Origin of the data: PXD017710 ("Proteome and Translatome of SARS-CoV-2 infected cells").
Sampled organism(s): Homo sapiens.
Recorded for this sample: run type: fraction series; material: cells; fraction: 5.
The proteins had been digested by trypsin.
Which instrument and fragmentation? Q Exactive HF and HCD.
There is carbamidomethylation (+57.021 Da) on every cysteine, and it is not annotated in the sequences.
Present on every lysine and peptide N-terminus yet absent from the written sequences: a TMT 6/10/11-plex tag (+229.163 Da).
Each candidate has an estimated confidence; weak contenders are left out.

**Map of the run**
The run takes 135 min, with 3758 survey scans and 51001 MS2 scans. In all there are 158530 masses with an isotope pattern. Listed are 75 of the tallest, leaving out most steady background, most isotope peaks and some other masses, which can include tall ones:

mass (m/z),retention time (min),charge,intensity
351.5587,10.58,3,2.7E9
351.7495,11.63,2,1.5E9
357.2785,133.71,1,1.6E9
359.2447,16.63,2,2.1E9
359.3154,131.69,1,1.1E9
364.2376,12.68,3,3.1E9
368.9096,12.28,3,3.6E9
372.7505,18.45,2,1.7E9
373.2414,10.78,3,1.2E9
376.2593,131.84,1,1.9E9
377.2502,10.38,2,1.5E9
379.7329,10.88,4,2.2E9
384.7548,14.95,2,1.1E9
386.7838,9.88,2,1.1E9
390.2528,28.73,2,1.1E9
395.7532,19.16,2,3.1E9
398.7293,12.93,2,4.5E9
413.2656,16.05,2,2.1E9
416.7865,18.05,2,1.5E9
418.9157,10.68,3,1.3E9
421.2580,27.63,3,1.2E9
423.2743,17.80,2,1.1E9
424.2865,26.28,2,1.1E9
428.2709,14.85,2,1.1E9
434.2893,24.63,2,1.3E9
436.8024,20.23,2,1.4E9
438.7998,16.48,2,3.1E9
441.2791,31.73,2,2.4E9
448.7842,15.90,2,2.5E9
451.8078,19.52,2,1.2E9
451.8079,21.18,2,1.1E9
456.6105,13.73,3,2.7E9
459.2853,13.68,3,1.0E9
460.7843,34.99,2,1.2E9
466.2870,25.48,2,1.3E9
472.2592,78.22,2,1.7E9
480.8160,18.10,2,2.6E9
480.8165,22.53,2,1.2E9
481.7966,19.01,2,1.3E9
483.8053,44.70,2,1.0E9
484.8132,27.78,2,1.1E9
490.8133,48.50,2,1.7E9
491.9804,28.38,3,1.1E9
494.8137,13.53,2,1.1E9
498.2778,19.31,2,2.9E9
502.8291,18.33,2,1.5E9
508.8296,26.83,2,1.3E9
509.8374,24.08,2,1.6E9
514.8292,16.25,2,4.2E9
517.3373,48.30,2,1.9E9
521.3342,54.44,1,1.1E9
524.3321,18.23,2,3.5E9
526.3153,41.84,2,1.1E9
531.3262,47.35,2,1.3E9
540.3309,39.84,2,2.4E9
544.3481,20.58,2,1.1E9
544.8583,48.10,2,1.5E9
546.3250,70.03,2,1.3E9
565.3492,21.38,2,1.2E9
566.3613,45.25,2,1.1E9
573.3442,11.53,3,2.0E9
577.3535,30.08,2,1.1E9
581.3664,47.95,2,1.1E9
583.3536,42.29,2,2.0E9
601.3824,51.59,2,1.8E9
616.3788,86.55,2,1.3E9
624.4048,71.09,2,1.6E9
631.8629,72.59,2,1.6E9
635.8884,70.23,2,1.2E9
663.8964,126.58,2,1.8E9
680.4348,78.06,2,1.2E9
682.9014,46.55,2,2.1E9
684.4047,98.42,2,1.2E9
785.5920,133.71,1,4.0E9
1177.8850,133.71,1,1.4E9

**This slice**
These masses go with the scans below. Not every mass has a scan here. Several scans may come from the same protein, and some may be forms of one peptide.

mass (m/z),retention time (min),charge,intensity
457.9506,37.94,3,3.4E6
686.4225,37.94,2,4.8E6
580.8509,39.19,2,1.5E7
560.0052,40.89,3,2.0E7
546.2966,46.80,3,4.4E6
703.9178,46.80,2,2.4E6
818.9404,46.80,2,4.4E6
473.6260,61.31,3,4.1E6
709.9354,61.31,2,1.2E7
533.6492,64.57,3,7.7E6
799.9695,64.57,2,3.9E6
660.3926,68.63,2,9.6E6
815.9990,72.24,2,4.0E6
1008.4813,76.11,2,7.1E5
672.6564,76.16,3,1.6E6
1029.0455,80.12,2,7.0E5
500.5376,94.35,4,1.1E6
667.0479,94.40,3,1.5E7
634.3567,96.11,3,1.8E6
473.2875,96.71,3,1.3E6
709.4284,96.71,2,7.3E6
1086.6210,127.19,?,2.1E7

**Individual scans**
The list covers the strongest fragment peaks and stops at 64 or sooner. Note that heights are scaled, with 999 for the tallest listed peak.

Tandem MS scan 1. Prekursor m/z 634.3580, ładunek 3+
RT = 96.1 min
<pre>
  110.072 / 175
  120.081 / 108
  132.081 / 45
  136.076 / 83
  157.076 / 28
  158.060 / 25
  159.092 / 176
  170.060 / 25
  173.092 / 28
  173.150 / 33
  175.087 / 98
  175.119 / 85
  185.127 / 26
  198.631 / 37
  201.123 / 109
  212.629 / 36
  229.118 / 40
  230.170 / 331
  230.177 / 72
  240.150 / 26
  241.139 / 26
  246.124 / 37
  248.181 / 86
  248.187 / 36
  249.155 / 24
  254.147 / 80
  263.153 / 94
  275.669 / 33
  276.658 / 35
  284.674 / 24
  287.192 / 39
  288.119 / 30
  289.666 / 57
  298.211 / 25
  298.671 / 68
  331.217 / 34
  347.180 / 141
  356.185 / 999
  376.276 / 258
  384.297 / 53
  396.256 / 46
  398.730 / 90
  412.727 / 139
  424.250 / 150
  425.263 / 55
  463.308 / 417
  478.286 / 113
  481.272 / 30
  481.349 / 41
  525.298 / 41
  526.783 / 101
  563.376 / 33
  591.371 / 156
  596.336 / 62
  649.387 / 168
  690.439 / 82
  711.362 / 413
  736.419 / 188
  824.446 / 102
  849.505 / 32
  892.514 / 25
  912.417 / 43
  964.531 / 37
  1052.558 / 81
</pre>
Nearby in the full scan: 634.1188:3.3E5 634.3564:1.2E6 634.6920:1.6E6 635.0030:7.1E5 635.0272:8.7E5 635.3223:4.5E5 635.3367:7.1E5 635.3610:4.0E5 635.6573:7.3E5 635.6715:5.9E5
Assigned peaks:
356.185 → b5++
463.308 → y2
711.362 → b5
230.170 → tag ion
376.276 → y1
736.419 → y4
159.092 → W immonium
110.072 → H immonium
649.387 → y3
424.250 → b2
347.180 → b5-H2O++
412.727 → b6++
201.123 → internal LS
824.446 → b6
526.783 → b8++
263.153 → b3++
1052.558 → b8
254.147 → b3-H2O++
298.671 → b4++
596.336 → b4
289.666 → b4-H2O++
396.256 → a2
525.298 → b3
229.118 → internal DL
287.192 → b1
964.531 → y6
212.629 → b2++
849.505 → y5
288.119 → internal TAD
173.092 → internal TA
Call: GHTADLLDLSWSK, confident
From: WD repeat-containing protein 44 (WDR44, Q5JSH3)

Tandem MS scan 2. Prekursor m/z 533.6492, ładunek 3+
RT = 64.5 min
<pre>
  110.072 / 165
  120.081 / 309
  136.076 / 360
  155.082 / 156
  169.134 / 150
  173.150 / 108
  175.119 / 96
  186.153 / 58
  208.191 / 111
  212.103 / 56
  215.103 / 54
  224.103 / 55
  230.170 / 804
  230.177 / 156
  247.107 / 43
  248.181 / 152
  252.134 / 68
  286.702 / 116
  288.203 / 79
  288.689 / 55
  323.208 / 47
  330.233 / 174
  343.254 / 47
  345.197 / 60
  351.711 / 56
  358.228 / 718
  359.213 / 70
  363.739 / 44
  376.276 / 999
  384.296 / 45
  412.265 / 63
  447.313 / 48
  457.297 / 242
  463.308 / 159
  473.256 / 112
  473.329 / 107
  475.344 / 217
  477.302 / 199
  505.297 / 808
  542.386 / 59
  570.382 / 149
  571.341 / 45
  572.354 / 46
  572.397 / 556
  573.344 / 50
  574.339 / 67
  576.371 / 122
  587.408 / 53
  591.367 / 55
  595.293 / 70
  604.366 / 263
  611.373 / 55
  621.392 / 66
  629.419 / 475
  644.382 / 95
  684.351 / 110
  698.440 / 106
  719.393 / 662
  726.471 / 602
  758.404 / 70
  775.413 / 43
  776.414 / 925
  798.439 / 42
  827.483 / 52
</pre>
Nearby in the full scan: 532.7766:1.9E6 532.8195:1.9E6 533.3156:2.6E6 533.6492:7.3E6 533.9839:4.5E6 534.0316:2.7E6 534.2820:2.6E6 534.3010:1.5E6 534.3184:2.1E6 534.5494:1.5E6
Assigned peaks:
376.276 → y1
776.414 → b5
505.297 → b2
230.170 → tag ion
358.228 → b1
719.393 → b4
726.471 → y5
572.397 → y3
629.419 → y4
120.081 → F immonium
604.366 → b3
475.344 → y2
477.302 → a2
330.233 → a1
155.082 → internal GP
576.371 → a3
286.702 → y3++
758.404 → b5-H2O
252.134 → internal GPP
412.265 → y6++
215.103 → internal VD
363.739 → y5++
Call: QFVDGPPGPVK, confident
From: Rac GTPase-activating protein 1 (RACGAP1, Q9H0H5)

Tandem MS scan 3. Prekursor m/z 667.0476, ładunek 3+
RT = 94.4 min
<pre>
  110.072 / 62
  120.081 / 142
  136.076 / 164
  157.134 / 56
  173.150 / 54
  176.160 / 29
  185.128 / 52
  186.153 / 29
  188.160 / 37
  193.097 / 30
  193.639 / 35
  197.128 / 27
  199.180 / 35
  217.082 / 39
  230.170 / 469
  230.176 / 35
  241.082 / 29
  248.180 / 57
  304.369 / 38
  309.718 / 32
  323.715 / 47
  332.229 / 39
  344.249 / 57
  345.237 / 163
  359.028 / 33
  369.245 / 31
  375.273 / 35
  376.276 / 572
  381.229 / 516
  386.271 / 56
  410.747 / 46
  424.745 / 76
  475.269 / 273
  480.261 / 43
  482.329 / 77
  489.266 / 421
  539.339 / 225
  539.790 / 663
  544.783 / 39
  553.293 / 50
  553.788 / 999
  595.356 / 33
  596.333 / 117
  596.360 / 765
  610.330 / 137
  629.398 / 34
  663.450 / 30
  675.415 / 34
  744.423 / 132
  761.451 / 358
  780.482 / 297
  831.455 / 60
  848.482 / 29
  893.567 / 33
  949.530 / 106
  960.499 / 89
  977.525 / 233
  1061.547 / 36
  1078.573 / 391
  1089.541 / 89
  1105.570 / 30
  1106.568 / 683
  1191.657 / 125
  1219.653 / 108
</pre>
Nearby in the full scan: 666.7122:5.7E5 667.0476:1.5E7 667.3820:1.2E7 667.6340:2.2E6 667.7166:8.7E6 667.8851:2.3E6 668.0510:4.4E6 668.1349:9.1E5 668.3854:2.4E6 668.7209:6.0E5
Assigned peaks:
553.788 → b7++
596.360 → y3
1106.568 → b7
376.276 → y1
381.229 → b4++
230.170 → tag ion
489.266 → b6++
1078.573 → a7
761.451 → b4
780.482 → y5
977.525 → b6
539.339 → y2
136.076 → Y immonium
120.081 → F immonium
610.330 → b8++
744.423 → b4-NH3
1191.657 → a8
1219.653 → b8
949.530 → a6
1089.541 → b7-NH3
960.499 → b6-NH3
482.329 → b2-NH3
424.745 → b5++
831.455 → b5-NH3
386.271 → b1
157.134 → internal LA-CO
185.128 → internal LA
323.715 → b3++
480.261 → b6-H2O++
544.783 → b7-H2O++
217.082 → internal SE
193.639 → b1++
629.398 → b3-NH3
893.567 → y6
848.482 → b5
Call: RIFDSEEILAGYK, confident
From: Asparagine--tRNA ligase, cytoplasmic (NARS1, O43776)

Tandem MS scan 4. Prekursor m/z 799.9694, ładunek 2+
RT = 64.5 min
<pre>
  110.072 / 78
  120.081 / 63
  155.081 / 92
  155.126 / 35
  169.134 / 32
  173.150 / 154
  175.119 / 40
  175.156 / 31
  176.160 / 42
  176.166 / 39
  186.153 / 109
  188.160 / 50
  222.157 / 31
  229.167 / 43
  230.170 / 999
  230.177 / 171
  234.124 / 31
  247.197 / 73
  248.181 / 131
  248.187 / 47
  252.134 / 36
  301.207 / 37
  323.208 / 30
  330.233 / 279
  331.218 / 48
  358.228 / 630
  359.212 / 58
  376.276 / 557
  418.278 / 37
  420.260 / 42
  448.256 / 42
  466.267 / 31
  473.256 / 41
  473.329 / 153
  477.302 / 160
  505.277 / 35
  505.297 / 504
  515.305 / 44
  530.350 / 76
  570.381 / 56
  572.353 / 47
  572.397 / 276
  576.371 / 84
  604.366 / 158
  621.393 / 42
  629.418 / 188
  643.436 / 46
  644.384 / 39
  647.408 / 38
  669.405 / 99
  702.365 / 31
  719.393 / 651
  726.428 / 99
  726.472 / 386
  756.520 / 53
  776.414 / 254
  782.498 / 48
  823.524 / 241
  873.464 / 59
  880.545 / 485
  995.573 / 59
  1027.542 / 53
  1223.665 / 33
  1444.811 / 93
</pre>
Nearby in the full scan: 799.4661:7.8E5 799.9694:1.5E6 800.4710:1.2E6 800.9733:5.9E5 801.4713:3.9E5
The same neutral mass as scan 2, at another charge and at about the same time. Recurring here: that scan's b2, b3, b4, b5, y1, y3, y4 and y5.
Assigned peaks:
230.170 → tag ion
719.393 → b4
358.228 → b1
376.276 → y1
505.297 → b2
880.545 → y7
726.472 → y5
330.233 → a1
572.397 → y3
776.414 → b5
823.524 → y6
629.418 → y4
477.302 → a2
604.366 → b3
155.081 → internal GP
576.371 → a3
120.081 → F immonium
995.573 → y8
873.464 → b6
1027.542 → b8
448.256 → internal PPGPV
252.134 → internal GPP
1223.665 → b10
702.365 → b4-NH3
Call: QFVDGPPGPVK, confident
From: Rac GTPase-activating protein 1 (RACGAP1, Q9H0H5)

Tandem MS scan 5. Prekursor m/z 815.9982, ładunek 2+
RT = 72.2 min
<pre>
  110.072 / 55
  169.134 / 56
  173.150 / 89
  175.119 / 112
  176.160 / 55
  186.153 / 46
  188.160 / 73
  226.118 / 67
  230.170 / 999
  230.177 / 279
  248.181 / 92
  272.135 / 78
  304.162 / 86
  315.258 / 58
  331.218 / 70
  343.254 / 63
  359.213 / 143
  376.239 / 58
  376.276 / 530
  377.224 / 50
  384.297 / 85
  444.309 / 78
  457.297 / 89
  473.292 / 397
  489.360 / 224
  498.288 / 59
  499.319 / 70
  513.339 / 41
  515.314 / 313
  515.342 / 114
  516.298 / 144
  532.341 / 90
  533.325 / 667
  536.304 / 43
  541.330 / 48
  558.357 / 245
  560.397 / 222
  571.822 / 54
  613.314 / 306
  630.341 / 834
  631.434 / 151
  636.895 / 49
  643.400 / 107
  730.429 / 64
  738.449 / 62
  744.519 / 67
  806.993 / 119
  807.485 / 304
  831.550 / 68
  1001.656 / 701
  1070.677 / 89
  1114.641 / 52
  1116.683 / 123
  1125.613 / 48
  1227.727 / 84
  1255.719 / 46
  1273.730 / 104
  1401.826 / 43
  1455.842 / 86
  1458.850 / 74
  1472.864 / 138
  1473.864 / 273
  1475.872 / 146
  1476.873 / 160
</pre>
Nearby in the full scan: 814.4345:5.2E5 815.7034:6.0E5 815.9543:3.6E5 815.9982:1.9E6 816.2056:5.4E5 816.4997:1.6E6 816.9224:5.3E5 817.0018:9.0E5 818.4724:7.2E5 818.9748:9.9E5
Assigned peaks:
230.170 → tag ion
630.341 → b3
1001.656 → y8
376.276 → y1
515.314 → b2
613.314 → b3-NH3
807.485 → precursor-NH3++
489.360 → y2
560.397 → y3
631.434 → y4
359.213 → b1
1116.683 → y9
806.993 → precursor-H2O++
1227.727 → a10
272.135 → internal RN(+0.98)
331.218 → a1
831.550 → y6
744.519 → y5
498.288 → b2-NH3
571.822 → b9++
636.895 → y10++
1125.613 → b9-NH3
1255.719 → b10
536.304 → b8++
Call: ERN(+0.98)GLSLAALK, confident
From: Histone H1.5 (H1-5, P16401)

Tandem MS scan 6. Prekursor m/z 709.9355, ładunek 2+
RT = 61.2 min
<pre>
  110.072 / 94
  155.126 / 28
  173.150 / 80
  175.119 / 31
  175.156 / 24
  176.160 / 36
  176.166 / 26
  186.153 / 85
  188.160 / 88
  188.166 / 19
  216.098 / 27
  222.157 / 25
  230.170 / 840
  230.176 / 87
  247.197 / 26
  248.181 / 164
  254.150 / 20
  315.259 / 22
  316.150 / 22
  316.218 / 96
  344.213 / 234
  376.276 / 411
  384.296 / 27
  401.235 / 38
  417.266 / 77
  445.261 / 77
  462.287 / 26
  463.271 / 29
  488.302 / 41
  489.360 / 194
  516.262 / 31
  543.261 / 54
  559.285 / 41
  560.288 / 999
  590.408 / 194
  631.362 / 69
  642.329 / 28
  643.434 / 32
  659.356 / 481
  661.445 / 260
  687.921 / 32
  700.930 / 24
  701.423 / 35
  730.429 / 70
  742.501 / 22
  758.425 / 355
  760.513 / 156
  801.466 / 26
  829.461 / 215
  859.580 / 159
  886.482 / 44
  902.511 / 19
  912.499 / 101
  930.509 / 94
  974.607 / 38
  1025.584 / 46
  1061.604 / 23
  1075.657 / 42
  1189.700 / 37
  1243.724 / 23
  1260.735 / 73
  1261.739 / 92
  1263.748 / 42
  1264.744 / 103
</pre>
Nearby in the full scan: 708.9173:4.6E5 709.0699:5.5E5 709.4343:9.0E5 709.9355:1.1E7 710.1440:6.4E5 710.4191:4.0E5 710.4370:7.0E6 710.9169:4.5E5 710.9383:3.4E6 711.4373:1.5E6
Assigned peaks:
560.288 → b3
230.170 → tag ion
659.356 → b4
376.276 → y1
758.425 → b5
661.445 → y4
344.213 → b1
829.461 → b6
590.408 → y3
489.360 → y2
859.580 → y6
760.513 → y5
912.499 → b7-H2O
316.218 → a1
930.509 → b7
445.261 → b2
417.266 → a2
730.429 → a5
631.362 → a4
543.261 → b3-NH3
1025.584 → b8-H2O
1075.657 → y8
974.607 → y7
701.423 → precursor-NH3++
643.434 → y4-H2O
642.329 → b4-NH3
801.466 → a6
700.930 → precursor-H2O++
316.150 → internal TDV
742.501 → y5-H2O
902.511 → a7
Call: NTDVVATLK, confident
From: Hepatoma-derived growth factor-related protein 2 (HDGFL2, Q7Z4V5)

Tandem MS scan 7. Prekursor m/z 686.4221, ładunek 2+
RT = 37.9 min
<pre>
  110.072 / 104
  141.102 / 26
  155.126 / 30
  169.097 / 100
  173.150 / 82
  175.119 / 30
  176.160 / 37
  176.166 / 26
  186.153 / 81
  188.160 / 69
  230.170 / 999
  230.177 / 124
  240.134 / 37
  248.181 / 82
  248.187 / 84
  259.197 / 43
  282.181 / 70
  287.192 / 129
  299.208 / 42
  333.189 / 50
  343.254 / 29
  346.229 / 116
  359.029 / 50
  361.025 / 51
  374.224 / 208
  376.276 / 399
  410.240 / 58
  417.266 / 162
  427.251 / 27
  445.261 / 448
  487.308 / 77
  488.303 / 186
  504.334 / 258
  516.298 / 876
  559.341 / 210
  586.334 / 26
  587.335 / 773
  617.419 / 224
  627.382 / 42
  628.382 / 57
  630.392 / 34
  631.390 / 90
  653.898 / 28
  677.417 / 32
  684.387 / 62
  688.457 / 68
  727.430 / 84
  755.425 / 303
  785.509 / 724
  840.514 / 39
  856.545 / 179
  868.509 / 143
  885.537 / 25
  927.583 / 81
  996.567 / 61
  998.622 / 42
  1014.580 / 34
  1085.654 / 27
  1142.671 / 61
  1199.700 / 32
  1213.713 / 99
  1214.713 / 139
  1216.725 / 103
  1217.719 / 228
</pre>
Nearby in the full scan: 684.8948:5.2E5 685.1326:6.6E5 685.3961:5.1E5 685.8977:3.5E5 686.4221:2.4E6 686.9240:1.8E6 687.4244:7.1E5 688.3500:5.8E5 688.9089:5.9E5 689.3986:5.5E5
Assigned peaks:
230.170 → tag ion
516.298 → b4
587.335 → b5
785.509 → y5
445.261 → b3
376.276 → y1
755.425 → b7
504.334 → y2
617.419 → y3
559.341 → a5
374.224 → b2
488.303 → a4
856.545 → y6
417.266 → a3
868.509 → b8
287.192 → b1
346.229 → a2
169.097 → internal AP
727.430 → a7
927.583 → y7
487.308 → y2-NH3
282.181 → internal PAL
688.457 → y4
684.387 → b6
996.567 → b9
410.240 → internal PALQ
259.197 → a1
998.622 → y8
840.514 → a8
240.134 → internal AAP
677.417 → precursor-H2O++
1085.654 → y9
427.251 → b3-H2O
141.102 → internal AP-CO
Call: GSAAAPALQK, confident
From: Tryptophan--tRNA ligase, mitochondrial (WARS2, Q9UGM6)

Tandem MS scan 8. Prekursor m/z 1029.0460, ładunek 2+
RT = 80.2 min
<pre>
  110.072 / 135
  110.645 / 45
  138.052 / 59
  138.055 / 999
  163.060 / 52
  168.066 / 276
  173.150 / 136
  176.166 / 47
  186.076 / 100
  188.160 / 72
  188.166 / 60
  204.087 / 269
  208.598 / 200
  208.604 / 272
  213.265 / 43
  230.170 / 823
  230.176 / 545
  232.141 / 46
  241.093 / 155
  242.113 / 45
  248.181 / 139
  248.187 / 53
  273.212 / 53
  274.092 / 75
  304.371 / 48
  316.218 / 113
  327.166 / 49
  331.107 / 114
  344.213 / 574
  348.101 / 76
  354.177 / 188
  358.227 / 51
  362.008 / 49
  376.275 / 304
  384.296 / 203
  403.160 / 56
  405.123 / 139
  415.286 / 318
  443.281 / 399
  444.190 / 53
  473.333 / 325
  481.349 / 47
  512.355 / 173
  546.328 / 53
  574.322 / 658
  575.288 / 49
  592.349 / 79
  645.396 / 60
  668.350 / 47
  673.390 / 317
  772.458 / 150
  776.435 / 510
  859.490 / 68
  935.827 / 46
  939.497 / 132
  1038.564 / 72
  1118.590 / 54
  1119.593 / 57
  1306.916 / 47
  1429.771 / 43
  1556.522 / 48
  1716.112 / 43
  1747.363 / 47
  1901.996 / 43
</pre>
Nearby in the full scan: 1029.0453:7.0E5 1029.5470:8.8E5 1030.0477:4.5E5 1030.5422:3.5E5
Assigned peaks:
230.170 → tag ion
574.322 → b3
344.213 → b1
776.435 → y5
443.281 → b2
415.286 → a2
673.390 → b4
376.275 → y1
772.458 → b5
939.497 → y6
316.218 → a1
592.349 → y3
1038.564 → y7
859.490 → b6
645.396 → a4
1119.593 → b8 M+1
1118.590 → b8
546.328 → a3
Call: NVMVVSCVYPSSEK, confident
From: Serine/threonine-protein phosphatase 4 regulatory subunit 2 (PPP4R2, Q9NY27)

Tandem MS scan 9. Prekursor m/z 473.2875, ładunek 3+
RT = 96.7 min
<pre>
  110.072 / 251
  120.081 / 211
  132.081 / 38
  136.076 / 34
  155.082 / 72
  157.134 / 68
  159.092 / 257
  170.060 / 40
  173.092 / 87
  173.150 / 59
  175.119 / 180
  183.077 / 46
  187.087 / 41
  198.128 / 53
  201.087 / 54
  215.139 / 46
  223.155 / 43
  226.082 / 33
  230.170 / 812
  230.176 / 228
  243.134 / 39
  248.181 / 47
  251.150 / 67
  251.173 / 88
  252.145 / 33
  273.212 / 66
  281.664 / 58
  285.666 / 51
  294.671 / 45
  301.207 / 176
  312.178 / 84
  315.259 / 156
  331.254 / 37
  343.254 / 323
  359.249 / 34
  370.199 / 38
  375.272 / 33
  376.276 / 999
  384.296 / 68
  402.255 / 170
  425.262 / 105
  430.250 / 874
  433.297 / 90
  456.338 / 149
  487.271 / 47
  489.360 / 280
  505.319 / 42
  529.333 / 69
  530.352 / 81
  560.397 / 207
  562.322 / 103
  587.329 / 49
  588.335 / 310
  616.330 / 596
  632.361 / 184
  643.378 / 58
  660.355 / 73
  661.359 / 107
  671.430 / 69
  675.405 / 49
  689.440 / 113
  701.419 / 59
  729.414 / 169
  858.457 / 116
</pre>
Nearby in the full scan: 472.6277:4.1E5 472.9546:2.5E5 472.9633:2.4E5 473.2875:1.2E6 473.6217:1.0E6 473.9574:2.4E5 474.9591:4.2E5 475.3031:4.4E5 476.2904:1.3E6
Assigned peaks:
376.276 → y1
430.250 → b2
230.170 → tag ion
616.330 → b3
588.335 → a3
489.360 → y2
159.092 → W immonium
560.397 → y3
301.207 → b1
402.255 → a2
729.414 → b4
858.457 → b5
689.440 → y4
173.092 → internal EA-CO
671.430 → y4-H2O
273.212 → a1
701.419 → a4
201.087 → internal EA
215.139 → internal IE-CO
183.077 → internal EA-H2O
243.134 → internal IE
359.249 → y1-NH3
Call: AEWIEAIK, confident
From: Pleckstrin-2 (PLEK2, Q9NYT0)

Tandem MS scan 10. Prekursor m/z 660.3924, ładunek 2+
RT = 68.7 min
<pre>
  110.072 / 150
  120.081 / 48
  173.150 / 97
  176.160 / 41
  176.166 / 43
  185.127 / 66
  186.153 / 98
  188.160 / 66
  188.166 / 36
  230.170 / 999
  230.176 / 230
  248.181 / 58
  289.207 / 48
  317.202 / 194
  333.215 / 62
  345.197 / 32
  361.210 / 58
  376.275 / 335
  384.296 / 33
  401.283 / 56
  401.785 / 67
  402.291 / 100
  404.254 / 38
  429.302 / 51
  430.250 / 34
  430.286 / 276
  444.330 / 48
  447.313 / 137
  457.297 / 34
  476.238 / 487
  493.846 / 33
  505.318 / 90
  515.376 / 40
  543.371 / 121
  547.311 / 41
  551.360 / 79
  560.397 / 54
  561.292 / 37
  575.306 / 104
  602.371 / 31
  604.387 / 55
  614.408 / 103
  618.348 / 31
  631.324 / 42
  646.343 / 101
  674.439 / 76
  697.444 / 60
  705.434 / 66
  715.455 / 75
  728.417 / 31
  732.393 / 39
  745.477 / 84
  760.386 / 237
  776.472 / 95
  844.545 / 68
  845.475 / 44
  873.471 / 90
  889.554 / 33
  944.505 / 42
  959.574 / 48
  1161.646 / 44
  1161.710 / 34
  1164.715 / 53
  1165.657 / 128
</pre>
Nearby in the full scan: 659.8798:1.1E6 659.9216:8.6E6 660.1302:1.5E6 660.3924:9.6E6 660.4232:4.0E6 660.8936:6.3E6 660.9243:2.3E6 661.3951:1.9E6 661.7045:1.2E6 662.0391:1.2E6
Assigned peaks:
230.170 → tag ion
476.238 → b2
376.275 → y1
430.286 → y2-NH3
760.386 → b5
447.313 → y2
543.371 → y3-NH3
575.306 → b3
646.343 → b4
873.471 → b6
745.477 → y5
674.439 → y4
844.545 → y6
333.215 → a1
361.210 → b1
560.397 → y3
429.302 → y2-H2O
959.574 → y7
845.475 → a6
944.505 → b7
547.311 → a3
732.393 → a5
618.348 → a4
Call: MDVANLAK, confident
From: Rac GTPase-activating protein 1 (RACGAP1, Q9H0H5)
Another precursor seems to contribute: SLIATVEK (2+), giving y2 505.318, y3 604.387, b4 614.408, y4 705.434, b5 715.455, y5 776.472, y6 889.554

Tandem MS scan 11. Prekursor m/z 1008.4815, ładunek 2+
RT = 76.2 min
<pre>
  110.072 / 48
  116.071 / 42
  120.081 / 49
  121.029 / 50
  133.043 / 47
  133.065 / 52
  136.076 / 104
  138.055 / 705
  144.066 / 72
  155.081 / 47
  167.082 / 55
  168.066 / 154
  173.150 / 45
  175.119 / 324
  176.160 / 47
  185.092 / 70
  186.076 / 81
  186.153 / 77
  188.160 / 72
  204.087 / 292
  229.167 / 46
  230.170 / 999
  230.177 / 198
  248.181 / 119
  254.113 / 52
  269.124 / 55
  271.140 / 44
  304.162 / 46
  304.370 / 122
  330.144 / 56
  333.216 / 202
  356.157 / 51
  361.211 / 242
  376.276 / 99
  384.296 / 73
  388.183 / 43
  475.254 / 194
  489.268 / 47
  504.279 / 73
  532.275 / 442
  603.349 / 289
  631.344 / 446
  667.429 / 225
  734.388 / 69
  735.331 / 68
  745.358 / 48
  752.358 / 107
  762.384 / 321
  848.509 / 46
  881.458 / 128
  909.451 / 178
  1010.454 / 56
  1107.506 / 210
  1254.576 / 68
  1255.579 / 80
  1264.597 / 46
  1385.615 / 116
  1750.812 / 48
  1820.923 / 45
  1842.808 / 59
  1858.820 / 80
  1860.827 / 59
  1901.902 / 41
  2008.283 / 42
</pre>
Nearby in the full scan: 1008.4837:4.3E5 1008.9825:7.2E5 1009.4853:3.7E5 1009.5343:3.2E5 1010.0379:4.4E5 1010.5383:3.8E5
Assigned peaks:
230.170 → tag ion
631.344 → b4
532.275 → b3
175.119 → y1
762.384 → b5
603.349 → a4
361.211 → b1
1107.506 → y10
333.216 → a1
475.254 → b2
909.451 → b6
881.458 → a6
1385.615 → y12
752.358 → y6
136.076 → Y immonium
1255.579 → y11 M+1
504.279 → a3
734.388 → a5
735.331 → y6-NH3
1254.576 → y11
1010.454 → y9
269.124 → internal PGN
356.157 → internal PGNS
120.081 → F immonium
745.358 → b5-NH3
304.162 → y2
1264.597 → b10
271.140 → internal NGV
388.183 → y3-NH3
Call: MNGVMFPGNSPSYTER, confident
From: Serine/threonine-protein phosphatase 4 regulatory subunit 2 (PPP4R2, Q9NY27)

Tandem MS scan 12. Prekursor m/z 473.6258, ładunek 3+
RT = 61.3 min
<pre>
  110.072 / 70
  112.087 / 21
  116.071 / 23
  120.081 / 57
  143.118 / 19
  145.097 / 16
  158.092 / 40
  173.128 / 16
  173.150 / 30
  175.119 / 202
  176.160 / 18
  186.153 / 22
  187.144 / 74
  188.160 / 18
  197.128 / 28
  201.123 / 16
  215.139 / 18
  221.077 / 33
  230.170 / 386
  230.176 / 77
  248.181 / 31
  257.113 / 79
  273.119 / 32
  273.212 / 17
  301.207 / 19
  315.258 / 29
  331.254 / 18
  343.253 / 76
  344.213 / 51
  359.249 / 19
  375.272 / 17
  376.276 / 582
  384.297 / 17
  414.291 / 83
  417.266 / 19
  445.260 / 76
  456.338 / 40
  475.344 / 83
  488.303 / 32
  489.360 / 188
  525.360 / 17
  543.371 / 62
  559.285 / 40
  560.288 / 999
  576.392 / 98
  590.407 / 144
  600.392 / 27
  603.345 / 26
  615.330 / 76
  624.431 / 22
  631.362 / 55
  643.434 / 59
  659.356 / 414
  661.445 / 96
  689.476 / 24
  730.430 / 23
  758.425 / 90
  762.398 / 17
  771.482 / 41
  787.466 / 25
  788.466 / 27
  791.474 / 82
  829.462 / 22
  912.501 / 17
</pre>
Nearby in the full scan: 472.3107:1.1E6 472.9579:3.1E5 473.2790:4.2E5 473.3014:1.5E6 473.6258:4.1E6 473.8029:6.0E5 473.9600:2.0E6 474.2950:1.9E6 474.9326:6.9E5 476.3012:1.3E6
Same neutral mass as scan 6, in a different charge state and at about the same time. The peaks in common include scan 6's b3, b4, b5, b6, y1, y2, y3 and y4.
Assigned peaks:
560.288 → b3
376.276 → y1
659.356 → b4
230.170 → tag ion
489.360 → y2
590.407 → y3
661.445 → y4
758.425 → b5
445.260 → b2
187.144 → internal TL-CO
643.434 → y4-H2O
631.362 → a4
344.213 → b1
197.128 → internal TL-H2O
730.430 → a5
829.462 → b6
417.266 → a2
359.249 → y1-NH3
215.139 → internal TL
912.501 → b7-H2O
Call: NTDVVATLK, confident
From: Hepatoma-derived growth factor-related protein 2 (HDGFL2, Q7Z4V5)

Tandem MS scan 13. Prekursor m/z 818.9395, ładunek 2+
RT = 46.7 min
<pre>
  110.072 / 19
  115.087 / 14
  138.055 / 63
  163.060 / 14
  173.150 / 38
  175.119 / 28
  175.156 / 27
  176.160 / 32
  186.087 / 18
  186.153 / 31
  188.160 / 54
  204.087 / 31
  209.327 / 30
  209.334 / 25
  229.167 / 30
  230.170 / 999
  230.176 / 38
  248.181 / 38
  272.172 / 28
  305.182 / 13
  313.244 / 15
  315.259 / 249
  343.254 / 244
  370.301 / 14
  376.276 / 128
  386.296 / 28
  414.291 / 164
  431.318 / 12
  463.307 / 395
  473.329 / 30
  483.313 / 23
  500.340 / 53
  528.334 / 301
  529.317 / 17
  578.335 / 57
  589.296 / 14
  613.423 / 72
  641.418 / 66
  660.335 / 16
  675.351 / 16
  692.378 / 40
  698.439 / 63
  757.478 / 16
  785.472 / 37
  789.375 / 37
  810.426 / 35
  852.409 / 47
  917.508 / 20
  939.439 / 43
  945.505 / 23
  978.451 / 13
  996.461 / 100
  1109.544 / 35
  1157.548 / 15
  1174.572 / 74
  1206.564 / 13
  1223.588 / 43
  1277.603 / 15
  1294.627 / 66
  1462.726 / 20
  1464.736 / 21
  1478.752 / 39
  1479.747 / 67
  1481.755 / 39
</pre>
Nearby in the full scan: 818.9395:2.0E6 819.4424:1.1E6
Assigned peaks:
230.170 → tag ion
463.307 → y2
528.334 → b3
315.259 → a1
343.254 → b1
414.291 → b2
376.276 → y1
996.461 → y7
1174.572 → b9
613.423 → a4
641.418 → b4
1294.627 → y10
698.439 → b5
578.335 → y3
500.340 → a3
852.409 → y5
939.439 → y6
1223.588 → y9
692.378 → y4
785.472 → b6
1109.544 → y8
810.426 → precursor-NH3++
386.296 → a2
945.505 → b7
917.508 → a7
186.087 → internal AN
675.351 → y4-NH3
757.478 → a6
1277.603 → y10-NH3
1157.548 → b9-NH3
1206.564 → y9-NH3
978.451 → y7-H2O
Call: IANLGSCNDSK, confident
From: Protein S100-A14 (S100A14, Q9HCY8)

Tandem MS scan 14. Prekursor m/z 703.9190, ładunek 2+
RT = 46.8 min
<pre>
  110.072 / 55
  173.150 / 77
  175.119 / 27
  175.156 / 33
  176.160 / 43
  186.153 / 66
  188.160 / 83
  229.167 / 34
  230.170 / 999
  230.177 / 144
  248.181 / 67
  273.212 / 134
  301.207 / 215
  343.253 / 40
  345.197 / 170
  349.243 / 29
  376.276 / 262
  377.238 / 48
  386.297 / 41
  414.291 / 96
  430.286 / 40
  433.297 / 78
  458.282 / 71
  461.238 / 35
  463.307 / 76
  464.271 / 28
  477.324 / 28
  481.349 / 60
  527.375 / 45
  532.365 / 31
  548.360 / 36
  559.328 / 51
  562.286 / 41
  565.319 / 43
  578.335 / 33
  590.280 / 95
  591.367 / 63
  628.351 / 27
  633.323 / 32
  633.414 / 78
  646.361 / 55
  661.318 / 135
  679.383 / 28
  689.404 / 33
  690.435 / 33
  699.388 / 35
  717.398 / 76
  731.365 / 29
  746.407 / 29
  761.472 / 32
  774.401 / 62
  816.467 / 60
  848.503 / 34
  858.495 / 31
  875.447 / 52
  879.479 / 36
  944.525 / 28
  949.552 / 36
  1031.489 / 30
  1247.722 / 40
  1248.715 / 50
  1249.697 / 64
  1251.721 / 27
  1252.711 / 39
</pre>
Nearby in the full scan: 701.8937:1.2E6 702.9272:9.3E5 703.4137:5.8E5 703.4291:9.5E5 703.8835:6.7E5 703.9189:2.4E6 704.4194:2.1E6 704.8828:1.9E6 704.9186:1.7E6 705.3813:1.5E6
Assigned peaks:
230.170 → tag ion
376.276 → y1
345.197 → b1
717.398 → b5
463.307 → y2
458.282 → b2
591.367 → y3
816.467 → b6
646.361 → b4
559.328 → b3
430.286 → a2
949.552 → y7
699.388 → b5-H2O
848.503 → y6
690.435 → y4
689.404 → a5
761.472 → y5
944.525 → b7
628.351 → b4-H2O
Call: DITSAVQSK, confident
From: Nuclear receptor coactivator 6 (NCOA6, Q14686)

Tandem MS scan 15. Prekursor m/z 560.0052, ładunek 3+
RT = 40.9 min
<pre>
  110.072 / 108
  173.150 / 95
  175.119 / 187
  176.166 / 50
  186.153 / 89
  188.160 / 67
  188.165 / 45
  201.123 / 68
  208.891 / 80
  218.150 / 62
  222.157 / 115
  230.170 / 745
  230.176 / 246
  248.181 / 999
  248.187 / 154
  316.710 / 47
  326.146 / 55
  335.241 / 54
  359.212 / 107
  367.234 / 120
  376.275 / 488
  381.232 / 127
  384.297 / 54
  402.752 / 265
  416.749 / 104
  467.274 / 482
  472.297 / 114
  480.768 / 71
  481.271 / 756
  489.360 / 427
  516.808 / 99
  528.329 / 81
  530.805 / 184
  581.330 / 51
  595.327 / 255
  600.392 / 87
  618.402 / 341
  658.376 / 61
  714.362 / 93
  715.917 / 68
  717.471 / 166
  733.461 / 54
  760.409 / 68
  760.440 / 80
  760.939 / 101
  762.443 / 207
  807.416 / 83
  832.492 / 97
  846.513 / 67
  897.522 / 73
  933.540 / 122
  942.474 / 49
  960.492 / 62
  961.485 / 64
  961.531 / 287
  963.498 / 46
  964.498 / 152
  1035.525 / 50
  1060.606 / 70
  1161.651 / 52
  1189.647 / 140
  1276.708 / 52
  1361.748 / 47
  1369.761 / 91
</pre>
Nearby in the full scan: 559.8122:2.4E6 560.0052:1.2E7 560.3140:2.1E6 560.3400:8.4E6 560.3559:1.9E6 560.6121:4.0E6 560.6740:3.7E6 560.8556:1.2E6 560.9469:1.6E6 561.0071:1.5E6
Assigned peaks:
230.170 → tag ion
376.275 → y1
489.360 → y2
618.402 → y3
595.327 → b6++
530.805 → b5++
1189.647 → b6
359.212 → b1
600.392 → y3-H2O
1060.606 → b5
1161.651 → a6
Call: EKQTDEIK, unlikely; alternatively EKQESELK, unlikely
Different peptides fit this precursor.

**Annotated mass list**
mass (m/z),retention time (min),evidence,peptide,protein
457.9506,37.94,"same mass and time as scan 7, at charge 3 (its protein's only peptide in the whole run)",GSAAAPALQK,WARS2 (rests on one peptide)
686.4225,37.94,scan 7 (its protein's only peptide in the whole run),GSAAAPALQK,WARS2 (rests on one peptide)
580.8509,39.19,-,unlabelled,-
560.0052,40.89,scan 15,EKQTDEIK (only a guess),-
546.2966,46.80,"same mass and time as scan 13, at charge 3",IANLGSCNDSK,S100A14
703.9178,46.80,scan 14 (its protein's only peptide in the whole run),DITSAVQSK,NCOA6 (rests on one peptide)
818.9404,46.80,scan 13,IANLGSCNDSK,S100A14
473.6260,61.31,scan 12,NTDVVATLK,HDGFL2
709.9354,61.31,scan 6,NTDVVATLK,HDGFL2
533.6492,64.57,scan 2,QFVDGPPGPVK,RACGAP1
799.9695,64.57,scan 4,QFVDGPPGPVK,RACGAP1
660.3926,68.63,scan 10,MDVANLAK,RACGAP1
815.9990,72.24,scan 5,ERN(+0.98)GLSLAALK,H1-5
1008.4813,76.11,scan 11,MNGVMFPGNSPSYTER,PPP4R2
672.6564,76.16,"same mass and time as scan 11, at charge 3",MNGVMFPGNSPSYTER,PPP4R2
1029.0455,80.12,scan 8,NVMVVSCVYPSSEK,PPP4R2
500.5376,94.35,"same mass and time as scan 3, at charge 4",RIFDSEEILAGYK,NARS1
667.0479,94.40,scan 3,RIFDSEEILAGYK,NARS1
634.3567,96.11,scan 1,GHTADLLDLSWSK,WDR44
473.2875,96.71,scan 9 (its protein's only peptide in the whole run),AEWIEAIK,PLEK2 (rests on one peptide)
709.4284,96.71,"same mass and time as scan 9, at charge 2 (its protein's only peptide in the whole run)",AEWIEAIK,PLEK2 (rests on one peptide)
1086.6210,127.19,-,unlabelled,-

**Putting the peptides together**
- Scans 2, 4 and 10: 2 peptides of Rac GTPase-activating protein 1 (RACGAP1, Q9H0H5). These scans cover residues 189-199 and 491-498 of its 632 residues.
- Scans 8 and 11: 2 peptides of Serine/threonine-protein phosphatase 4 regulatory subunit 2 (PPP4R2, Q9NY27). These scans cover residues 128-141 and 150-165 of its 417 residues.